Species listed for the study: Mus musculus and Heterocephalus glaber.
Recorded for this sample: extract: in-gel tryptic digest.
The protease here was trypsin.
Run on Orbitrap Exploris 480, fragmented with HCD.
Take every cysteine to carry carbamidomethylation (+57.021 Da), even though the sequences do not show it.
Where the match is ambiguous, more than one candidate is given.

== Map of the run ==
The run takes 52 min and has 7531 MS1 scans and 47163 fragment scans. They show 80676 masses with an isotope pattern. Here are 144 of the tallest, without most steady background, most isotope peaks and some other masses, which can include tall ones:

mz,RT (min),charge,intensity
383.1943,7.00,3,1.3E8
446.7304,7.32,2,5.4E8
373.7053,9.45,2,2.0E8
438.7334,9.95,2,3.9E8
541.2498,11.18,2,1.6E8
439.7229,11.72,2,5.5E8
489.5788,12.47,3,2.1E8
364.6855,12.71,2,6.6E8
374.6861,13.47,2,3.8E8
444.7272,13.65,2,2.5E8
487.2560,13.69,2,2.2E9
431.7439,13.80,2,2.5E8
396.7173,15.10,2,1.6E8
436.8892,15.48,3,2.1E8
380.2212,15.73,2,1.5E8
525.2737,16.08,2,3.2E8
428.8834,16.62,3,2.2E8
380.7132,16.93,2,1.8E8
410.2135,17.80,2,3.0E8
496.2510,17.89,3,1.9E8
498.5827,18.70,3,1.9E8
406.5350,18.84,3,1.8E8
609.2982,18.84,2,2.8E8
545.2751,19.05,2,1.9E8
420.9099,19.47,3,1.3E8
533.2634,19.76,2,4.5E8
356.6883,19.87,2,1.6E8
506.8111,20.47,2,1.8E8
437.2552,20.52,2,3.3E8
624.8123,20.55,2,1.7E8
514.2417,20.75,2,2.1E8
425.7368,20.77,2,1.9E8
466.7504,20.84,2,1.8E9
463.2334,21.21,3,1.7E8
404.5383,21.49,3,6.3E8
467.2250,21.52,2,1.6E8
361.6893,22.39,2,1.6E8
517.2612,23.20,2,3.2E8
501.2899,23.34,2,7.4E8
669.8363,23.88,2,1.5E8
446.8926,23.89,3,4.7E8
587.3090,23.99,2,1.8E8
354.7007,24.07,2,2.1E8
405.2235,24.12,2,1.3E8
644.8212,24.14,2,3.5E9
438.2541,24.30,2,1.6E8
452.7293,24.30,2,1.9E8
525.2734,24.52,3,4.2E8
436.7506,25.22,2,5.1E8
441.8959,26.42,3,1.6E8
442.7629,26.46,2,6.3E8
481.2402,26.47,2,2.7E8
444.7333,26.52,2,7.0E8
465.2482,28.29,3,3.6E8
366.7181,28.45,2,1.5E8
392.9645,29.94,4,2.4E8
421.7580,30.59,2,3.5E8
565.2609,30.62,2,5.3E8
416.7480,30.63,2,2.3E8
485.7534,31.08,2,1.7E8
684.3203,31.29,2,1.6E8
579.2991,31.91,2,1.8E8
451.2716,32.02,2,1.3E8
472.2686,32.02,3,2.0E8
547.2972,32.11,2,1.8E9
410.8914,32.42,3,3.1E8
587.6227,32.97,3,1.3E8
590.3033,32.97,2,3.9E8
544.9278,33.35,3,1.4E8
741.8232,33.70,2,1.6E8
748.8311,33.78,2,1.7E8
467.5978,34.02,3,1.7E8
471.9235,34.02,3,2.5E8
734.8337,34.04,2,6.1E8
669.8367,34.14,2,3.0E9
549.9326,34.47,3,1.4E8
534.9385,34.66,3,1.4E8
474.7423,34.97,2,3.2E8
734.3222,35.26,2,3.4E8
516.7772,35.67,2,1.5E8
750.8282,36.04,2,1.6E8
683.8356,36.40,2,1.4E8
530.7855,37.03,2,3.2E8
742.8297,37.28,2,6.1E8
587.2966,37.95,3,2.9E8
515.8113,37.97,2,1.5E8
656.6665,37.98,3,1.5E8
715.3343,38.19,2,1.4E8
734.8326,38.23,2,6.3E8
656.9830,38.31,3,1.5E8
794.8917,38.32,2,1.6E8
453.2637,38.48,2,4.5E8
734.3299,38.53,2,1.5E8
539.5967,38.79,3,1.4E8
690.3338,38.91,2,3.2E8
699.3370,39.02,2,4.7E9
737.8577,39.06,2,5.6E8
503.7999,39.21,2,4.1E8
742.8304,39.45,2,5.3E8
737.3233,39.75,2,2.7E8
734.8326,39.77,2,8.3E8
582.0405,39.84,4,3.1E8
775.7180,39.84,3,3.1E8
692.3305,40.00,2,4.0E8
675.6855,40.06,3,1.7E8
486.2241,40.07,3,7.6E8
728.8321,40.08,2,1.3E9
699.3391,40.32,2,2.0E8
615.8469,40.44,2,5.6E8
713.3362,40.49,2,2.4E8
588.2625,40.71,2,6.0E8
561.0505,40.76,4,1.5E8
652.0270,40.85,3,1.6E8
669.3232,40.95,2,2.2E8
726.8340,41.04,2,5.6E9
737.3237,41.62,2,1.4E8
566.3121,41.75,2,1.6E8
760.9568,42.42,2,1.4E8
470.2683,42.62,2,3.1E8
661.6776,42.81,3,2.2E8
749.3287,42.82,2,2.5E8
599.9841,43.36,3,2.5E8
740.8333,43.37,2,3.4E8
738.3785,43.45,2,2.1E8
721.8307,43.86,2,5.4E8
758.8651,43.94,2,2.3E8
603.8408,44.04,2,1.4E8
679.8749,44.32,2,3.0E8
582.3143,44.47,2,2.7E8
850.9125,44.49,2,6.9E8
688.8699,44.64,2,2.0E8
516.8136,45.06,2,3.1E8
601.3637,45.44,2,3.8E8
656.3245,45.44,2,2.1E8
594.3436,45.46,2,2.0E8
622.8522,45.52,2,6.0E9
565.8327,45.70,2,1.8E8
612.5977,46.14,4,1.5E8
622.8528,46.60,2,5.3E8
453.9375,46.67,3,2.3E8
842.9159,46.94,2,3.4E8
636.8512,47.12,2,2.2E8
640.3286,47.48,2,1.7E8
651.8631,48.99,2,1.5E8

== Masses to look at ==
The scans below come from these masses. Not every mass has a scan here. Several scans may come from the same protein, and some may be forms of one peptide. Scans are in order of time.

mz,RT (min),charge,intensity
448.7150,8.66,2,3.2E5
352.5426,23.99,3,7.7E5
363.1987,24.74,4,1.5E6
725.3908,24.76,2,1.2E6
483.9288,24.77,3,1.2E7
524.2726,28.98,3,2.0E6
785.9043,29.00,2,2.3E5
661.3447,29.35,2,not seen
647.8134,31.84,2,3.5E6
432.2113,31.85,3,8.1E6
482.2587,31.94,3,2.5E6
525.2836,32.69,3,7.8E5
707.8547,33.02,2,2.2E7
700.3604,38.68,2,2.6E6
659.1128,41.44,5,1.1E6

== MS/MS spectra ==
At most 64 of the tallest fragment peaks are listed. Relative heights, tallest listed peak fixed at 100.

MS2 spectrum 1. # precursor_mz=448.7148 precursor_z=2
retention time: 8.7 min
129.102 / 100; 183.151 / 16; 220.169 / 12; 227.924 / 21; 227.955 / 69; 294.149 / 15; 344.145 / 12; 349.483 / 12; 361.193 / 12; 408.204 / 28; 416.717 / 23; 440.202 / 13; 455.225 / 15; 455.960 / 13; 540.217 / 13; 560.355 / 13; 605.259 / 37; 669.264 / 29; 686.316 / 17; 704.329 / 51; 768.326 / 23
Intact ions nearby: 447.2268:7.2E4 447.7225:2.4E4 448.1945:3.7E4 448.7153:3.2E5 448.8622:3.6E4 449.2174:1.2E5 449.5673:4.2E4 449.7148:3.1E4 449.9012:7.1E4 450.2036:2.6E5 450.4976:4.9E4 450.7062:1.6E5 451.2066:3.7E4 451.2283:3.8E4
Marked peaks: 294.149 y2 +M[+15.9949]K; 540.217 y4 +DM; 669.264 y5 +E; 768.326 y6 +V; 129.102 y1-18; 361.193 y3-64; 605.259 y5-64; 704.329 y6-64; 686.316 b6-64; 416.717 p-64(2+); 440.202 p-17(2+)
Candidate sequences:
  KVEDMM[+15.9949]K [favoured]
  KVEDM[+15.9949]MK [outside chance]
These differ only in where the modification sits.

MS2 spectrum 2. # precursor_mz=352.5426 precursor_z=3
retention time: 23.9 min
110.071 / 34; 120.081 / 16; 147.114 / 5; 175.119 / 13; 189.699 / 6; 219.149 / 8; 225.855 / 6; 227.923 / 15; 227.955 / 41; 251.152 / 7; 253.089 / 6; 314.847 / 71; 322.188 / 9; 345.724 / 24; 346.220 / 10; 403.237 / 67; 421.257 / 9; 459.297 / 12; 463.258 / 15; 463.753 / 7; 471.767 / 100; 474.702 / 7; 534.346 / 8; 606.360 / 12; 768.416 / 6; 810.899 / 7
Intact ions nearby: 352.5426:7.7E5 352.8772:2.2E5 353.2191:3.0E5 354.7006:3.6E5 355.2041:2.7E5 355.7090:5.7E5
Marked peaks: 175.119 y1 +R; 322.188 y2 +F; 421.257 y3 +V; 534.346 y4 +I; 345.724 y5(2+) +R; 403.237 y6(2+) +D; 471.767 y7(2+) +H; 314.847 y7(3+); 251.152 b2 +LH; 463.258 y7-17(2+); 110.071 immonium H; 120.081 immonium F
Candidate sequences:
  LHDRIVFR [secure]

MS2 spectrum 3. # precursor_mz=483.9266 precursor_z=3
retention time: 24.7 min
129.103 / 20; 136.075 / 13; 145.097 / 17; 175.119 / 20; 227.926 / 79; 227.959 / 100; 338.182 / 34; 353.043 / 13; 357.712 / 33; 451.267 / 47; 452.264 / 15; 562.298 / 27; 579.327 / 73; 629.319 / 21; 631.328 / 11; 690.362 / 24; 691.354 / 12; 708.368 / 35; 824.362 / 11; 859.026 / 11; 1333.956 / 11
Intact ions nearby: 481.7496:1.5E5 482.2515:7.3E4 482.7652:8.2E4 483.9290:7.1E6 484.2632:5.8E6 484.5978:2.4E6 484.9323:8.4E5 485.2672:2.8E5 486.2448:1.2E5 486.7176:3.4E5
Marked peaks: 175.119 y1 +R; 338.182 y2 +Y; 451.267 y3 +L; 579.327 y4 +Q; 708.368 y5 +E; 129.103 b2(2+) +KK; 562.298 y4-17; 690.362 y5-18; 136.075 immonium Y
Candidate sequences:
  KKNEELEQLYR [probable]

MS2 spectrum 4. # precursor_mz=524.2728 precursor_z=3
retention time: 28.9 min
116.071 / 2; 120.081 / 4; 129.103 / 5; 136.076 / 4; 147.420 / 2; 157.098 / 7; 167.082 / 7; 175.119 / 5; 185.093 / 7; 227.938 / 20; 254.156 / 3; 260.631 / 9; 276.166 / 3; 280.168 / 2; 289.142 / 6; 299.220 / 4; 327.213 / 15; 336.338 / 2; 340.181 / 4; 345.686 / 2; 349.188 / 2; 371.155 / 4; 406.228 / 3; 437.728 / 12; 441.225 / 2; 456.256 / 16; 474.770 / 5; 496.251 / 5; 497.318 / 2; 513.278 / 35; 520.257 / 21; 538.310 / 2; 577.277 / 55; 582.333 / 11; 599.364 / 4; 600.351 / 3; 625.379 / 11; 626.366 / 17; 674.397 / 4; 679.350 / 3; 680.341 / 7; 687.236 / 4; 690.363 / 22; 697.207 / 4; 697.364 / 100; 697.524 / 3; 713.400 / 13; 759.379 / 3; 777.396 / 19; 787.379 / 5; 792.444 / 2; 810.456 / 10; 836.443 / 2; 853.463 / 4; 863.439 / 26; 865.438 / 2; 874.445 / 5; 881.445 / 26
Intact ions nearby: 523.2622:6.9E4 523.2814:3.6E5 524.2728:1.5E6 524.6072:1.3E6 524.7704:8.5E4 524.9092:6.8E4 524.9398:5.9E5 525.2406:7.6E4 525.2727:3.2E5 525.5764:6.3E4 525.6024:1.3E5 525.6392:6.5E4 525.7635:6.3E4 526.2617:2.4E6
Marked peaks: 175.119 y1 +R; 276.166 y2 +T; 520.257 y4 +PM[+15.9949]; 260.631 y4(2+); 577.277 y5 +G; 289.142 y5(2+); 690.363 y6 +L; 345.686 y6(2+); 777.396 y7 +S; 874.445 y8 +P; 437.728 y8(2+); 679.350 y13(2+); 327.213 b3 +RGL; 582.333 b6 +PTG; 697.364 b7 +D; 349.188 b7(2+); 881.445 b9 +PS; 441.225 b9(2+); 456.256 y4-64; 513.278 y5-64; 626.366 y6-64; 713.400 y7-64; 759.379 y7-18; 254.156 b5-18(2+); 680.341 b7-17; 340.181 b7-18(2+); 863.439 b9-18; 299.220 a3; 157.098 int. PS-28; 167.082 int. PS-18; 185.093 int. PS; 371.155 int. PTGD
Candidate sequences:
  RGLPTGDPSLGPM[+15.9949]TR [secure]

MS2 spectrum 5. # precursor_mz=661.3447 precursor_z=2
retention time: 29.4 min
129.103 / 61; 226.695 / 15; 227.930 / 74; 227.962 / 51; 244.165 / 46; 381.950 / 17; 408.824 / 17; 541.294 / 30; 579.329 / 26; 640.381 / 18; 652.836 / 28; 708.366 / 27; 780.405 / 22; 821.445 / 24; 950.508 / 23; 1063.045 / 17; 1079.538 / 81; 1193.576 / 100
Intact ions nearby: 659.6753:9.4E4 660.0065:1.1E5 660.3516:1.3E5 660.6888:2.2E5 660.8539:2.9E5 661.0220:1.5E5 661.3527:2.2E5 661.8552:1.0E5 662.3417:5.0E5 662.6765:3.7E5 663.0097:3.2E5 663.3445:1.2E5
Marked peaks: 579.329 y4; 708.366 y5 +E; 821.445 y6 +L; 950.508 y7 +E; 1079.538 y8 +E; 1193.576 y9 +N; 652.836 p-17(2+)
Candidate sequences:
  KNEELEQLYR [secure]

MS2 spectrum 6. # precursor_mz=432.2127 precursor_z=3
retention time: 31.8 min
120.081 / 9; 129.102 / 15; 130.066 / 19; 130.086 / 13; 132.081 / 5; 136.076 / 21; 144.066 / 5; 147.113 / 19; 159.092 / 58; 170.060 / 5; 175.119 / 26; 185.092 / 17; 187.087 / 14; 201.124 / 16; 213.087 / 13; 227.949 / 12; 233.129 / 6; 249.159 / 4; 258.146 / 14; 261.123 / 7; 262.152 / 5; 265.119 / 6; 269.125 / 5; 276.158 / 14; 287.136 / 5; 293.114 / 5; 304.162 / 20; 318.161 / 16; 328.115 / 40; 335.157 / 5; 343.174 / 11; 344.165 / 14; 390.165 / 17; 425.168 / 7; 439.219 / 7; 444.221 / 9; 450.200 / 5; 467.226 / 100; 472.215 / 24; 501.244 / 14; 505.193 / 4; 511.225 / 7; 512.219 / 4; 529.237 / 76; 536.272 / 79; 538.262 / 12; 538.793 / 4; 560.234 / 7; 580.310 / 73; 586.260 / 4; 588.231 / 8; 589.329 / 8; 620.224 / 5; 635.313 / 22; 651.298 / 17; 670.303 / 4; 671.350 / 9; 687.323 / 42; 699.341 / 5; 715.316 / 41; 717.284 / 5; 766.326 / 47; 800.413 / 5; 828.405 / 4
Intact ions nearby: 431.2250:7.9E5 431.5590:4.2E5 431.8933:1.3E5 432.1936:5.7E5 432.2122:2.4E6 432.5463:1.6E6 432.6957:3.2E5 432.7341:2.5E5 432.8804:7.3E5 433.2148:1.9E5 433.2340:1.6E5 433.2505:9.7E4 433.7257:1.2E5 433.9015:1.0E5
Marked peaks: 175.119 y1 +R; 304.162 y2 +E; 467.226 y3 +Y; 580.310 y4 +L; 343.174 b3 +RGE; 472.215 b4 +E; 529.237 b5 +G; 265.119 b5(2+); 715.316 b6 +W; 828.405 b7 +L; 287.136 y2-17; 450.200 y3-17; 511.225 b5-18; 444.221 a4; 501.244 a5; 687.323 a6; 293.114 int. YE; 136.076 immonium Y; 159.092 immonium W
Candidate sequences:
  RGEEGWLYER [secure]

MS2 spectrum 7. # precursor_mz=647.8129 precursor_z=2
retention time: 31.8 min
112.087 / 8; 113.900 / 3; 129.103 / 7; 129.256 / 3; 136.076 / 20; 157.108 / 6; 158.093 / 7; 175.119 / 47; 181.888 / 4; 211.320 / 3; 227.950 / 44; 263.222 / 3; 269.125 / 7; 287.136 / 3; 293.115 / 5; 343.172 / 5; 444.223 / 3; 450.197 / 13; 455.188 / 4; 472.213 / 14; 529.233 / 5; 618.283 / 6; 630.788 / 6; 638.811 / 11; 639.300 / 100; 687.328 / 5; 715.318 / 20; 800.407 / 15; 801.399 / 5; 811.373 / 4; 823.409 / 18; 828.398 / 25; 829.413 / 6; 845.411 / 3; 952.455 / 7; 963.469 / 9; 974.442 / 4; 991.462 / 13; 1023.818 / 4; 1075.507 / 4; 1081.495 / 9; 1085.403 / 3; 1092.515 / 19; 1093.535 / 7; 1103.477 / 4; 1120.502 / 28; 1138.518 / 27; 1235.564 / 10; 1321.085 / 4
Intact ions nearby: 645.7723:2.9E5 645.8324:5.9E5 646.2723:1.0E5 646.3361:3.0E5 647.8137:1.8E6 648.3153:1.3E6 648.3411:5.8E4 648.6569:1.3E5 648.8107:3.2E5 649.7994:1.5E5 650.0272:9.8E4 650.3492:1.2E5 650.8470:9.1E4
The same neutral mass as scan 6, at another charge and at about the same time. The peaks in common include that scan's b3, b4, b5, b6, b7 and y1.
Marked peaks: 175.119 y1 +R; 823.409 y6; 952.455 y7 +E; 1081.495 y8 +E; 1138.518 y9 +G; 343.172 b3 +RGE; 472.213 b4 +E; 529.233 b5 +G; 715.318 b6 +W; 828.398 b7 +L; 991.462 b8 +Y; 1120.502 b9 +E; 157.108 y1-18; 158.093 y1-17; 287.136 y2-17; 450.197 y3-17; 455.188 b4-17; 811.373 b7-17; 974.442 b8-17; 1103.477 b9-17; 444.223 a4; 800.407 a7; 963.469 a8; 1092.515 a9; 638.811 p-18(2+); 639.300 p-17(2+); 293.115 int. YE; 112.087 immonium R-17; 136.076 immonium Y
Candidate sequences:
  RGEEGWLYER [secure]

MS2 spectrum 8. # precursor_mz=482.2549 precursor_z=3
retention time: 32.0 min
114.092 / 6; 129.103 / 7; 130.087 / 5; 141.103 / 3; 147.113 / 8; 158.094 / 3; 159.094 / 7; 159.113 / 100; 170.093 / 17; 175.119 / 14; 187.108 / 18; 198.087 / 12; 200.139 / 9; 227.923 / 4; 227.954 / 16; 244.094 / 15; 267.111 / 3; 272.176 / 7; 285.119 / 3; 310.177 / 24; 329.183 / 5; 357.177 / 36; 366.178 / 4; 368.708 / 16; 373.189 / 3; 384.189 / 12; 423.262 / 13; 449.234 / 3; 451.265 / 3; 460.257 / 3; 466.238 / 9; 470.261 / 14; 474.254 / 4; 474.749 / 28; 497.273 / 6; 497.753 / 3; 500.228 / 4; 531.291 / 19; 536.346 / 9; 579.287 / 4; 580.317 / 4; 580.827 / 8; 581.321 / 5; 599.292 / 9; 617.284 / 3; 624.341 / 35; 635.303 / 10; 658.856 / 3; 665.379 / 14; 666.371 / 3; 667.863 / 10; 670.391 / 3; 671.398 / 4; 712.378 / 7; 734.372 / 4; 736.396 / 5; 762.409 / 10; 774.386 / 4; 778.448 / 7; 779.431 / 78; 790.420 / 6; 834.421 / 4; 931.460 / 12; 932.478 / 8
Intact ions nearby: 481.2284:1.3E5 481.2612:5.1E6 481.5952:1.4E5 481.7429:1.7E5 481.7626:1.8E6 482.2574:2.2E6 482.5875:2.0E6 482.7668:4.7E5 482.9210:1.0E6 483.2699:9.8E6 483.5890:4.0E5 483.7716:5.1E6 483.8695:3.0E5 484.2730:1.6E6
Marked peaks: 175.119 y1 +R; 451.265 y3 +YL; 580.317 y4 +E; 368.708 y5(2+) +R; 474.749 y7(2+) +PD; 531.291 y8(2+) +I; 580.827 y9(2+) +V; 624.341 y10(2+) +S; 658.856 y11(2+) +S[-18.0106]; 198.087 b2 +QS[-18.0106]; 285.119 b3 +S; 384.189 b4 +V; 497.273 b5 +I; 497.753 b9(2+); 579.287 b10(2+) +Y; 158.094 y1-17; 834.421 y6-17; 931.460 y7-17; 466.238 y7-17(2+); 267.111 b3-18; 366.178 b4-18; 170.093 a2
Candidate sequences:
  QS[-18.0106]SVIPDREYLR [probable]

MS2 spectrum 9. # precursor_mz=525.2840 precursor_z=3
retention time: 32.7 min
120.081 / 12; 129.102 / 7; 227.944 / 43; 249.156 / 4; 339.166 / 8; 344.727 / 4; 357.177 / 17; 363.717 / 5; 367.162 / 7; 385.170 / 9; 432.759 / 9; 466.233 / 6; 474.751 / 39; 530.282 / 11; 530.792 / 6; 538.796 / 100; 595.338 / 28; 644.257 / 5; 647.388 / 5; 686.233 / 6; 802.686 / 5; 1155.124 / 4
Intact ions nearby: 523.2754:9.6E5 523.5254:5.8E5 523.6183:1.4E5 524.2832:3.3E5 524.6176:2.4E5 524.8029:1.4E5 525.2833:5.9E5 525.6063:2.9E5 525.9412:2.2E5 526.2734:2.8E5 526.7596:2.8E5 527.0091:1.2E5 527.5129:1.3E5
Marked peaks: 432.759 y6(2+); 538.796 y8(2+) +PD; 595.338 y9(2+) +I; 385.170 b4; 129.102 y1-18; 530.282 y8-17(2+); 367.162 b4-18; 357.177 a4
Candidate sequences:
  [-17.0265]-QSSVIPDREYLRK [probable]

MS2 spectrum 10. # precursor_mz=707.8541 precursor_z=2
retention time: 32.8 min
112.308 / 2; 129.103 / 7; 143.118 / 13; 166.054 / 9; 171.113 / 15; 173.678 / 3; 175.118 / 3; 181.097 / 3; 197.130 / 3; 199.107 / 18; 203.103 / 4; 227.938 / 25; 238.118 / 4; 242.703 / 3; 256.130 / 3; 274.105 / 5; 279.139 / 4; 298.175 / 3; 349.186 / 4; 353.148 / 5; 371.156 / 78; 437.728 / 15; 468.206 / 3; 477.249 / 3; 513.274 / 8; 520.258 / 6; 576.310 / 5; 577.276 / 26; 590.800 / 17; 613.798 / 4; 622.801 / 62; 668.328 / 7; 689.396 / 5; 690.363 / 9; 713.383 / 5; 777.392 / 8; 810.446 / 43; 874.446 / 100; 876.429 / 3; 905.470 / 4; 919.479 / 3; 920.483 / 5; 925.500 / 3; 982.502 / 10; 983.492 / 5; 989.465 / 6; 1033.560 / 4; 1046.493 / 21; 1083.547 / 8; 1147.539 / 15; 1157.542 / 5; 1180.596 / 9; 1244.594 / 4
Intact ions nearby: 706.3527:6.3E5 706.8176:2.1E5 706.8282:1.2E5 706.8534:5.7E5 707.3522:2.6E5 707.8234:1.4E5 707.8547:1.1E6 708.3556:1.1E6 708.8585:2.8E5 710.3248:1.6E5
Compared with scan 4, this peptide measures about 156.10 Da lighter. Shared peaks include scan 4's y1, y4, y5, y6, y7, y8 and y8(2+). Moved by the same mass: scan 4's b3 to 171.113 (b2 here).
Marked peaks: 175.118 y1 +R; 520.258 y4 +PM[+15.9949]T; 577.276 y5 +G; 690.363 y6 +L; 777.392 y7 +S; 874.446 y8 +P; 437.728 y8(2+); 989.465 y9 +D; 1046.493 y10 +G; 1147.539 y11 +T; 1244.594 y12 +P; 622.801 y12(2+); 171.113 b2 +GL; 810.446 y8-64; 982.502 y10-64; 1083.547 y11-64; 1180.596 y12-64; 590.800 y12-64(2+); 613.798 y12-18(2+); 143.118 a2; 181.097 int. PT-18; 199.107 int. PT; 238.118 int. PTG-18; 256.130 int. PTG; 274.105 int. TGD; 298.175 int. PSL; 371.156 int. PTGD; 468.206 int. PTGDP
Candidate sequences:
  GLPTGDPSLGPM[+15.9949]TR [secure]

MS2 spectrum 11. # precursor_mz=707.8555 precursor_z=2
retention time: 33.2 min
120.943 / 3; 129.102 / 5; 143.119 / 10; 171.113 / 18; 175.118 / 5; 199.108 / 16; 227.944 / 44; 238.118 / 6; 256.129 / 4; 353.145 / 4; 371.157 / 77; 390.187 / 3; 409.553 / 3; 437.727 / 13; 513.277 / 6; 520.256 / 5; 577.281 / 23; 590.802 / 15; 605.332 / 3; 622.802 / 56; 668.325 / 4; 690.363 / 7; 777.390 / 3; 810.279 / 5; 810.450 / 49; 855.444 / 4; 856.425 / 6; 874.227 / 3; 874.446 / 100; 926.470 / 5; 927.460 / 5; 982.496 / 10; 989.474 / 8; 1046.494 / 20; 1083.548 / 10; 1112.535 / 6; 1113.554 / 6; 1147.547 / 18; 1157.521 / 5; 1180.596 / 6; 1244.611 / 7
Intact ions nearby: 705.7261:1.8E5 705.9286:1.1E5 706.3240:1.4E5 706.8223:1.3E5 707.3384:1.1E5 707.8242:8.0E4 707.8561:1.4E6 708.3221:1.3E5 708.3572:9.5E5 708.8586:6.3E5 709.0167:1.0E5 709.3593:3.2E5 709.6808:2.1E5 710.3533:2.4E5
The same precursor as scan 10 and at about the same time. Recurring here: scan 10's y6, y7, y8, y8(2+), y9, y10, y11 and y12(2+).
Marked peaks: 175.118 y1 +R; 520.256 y4 +PM[+15.9949]T; 577.281 y5 +G; 690.363 y6 +L; 777.390 y7 +S; 874.446 y8 +P; 437.727 y8(2+); 989.474 y9 +D; 1046.494 y10 +G; 1147.547 y11 +T; 622.802 y12(2+) +P; 171.113 b2 +GL; 513.277 y5-64; 810.450 y8-64; 982.496 y10-64; 1083.548 y11-64; 1180.596 y12-64; 590.802 y12-64(2+); 143.119 a2; 199.108 int. PT; 238.118 int. PTG-18; 256.129 int. PTG; 371.157 int. PTGD
Candidate sequences:
  GLPTGDPSLGPM[+15.9949]TR [secure]

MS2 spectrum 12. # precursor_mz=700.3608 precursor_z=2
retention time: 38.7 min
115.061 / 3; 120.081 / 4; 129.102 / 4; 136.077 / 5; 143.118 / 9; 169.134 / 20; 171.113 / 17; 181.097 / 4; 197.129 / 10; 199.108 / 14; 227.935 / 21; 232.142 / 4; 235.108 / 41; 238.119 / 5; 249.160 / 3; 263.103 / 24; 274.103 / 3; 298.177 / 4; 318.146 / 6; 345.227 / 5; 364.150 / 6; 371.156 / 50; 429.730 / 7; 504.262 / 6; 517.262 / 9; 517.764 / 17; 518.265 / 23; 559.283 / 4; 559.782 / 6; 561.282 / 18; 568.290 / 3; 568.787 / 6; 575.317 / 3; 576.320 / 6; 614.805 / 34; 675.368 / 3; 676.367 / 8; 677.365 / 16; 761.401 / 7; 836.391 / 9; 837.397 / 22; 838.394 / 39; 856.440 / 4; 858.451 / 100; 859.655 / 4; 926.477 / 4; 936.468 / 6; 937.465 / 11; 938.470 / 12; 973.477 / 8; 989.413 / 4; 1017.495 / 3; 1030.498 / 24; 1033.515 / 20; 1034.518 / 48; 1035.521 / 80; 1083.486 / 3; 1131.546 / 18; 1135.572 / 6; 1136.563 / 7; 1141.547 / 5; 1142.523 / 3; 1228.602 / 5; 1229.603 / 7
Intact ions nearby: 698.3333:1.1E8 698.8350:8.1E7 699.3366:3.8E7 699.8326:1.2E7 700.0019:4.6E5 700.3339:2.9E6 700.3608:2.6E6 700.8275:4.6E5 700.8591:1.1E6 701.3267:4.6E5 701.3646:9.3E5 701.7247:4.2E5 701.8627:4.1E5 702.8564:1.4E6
Marked peaks: 504.262 y4; 561.282 y5 +G; 761.401 y7 +SL; 858.451 y8 +P; 429.730 y8(2+); 973.477 y9 +D; 1030.498 y10 +G; 1131.546 y11 +T; 1228.602 y12 +P; 614.805 y12(2+); 171.113 b2 +GL; 143.118 a2; 274.103 int. TGD; 298.177 int. PSL; 371.156 int. PTGD; 1229.603 y12+i
Candidate sequences:
  GLPTGDPSLGPMTR as its M+1 isotope [secure]

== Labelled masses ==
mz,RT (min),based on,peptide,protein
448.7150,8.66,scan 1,KVEDMM[+15.9949]K (site uncertain),Eef2
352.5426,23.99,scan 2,LHDRIVFR,Pyridoxine-5'-phosphate oxidase (G5BY20)
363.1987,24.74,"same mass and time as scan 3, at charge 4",KKNEELEQLYR,Pyridoxine-5'-phosphate oxidase (G5BY20)
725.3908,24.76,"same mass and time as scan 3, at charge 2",KKNEELEQLYR,Pyridoxine-5'-phosphate oxidase (G5BY20)
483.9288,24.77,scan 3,KKNEELEQLYR,Pyridoxine-5'-phosphate oxidase (G5BY20)
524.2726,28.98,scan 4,RGLPTGDPSLGPM[+15.9949]TR,Pyridoxine-5'-phosphate oxidase (G5BY20)
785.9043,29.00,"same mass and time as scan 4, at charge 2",RGLPTGDPSLGPM[+15.9949]TR,Pyridoxine-5'-phosphate oxidase (G5BY20)
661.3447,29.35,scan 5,KNEELEQLYR,Pyridoxine-5'-phosphate oxidase (G5BY20)
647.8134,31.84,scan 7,RGEEGWLYER,Pyridoxine-5'-phosphate oxidase (G5BY20)
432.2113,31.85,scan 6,RGEEGWLYER,Pyridoxine-5'-phosphate oxidase (G5BY20)
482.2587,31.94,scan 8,QS[-18.0106]SVIPDREYLR,Pyridoxine-5'-phosphate oxidase (G5BY20)
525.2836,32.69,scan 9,[-17.0265]-QSSVIPDREYLRK,Pyridoxine-5'-phosphate oxidase (G5BY20)
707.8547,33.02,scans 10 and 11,GLPTGDPSLGPM[+15.9949]TR,Pyridoxine-5'-phosphate oxidase (G5BY20)
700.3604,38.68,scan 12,GLPTGDPSLGPMTR as its M+1 isotope,Pyridoxine-5'-phosphate oxidase (G5BY20)
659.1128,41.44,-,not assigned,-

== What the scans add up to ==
- Scans 2, 3, 4, 5, 6, 7, 8, 9, 10, 11 and 12: 8 peptides of Pyridoxine-5'-phosphate oxidase (GW7_00444, G5BY20, Heterocephalus glaber). These scans cover residues 277-299 and 329-361 of its 364 residues.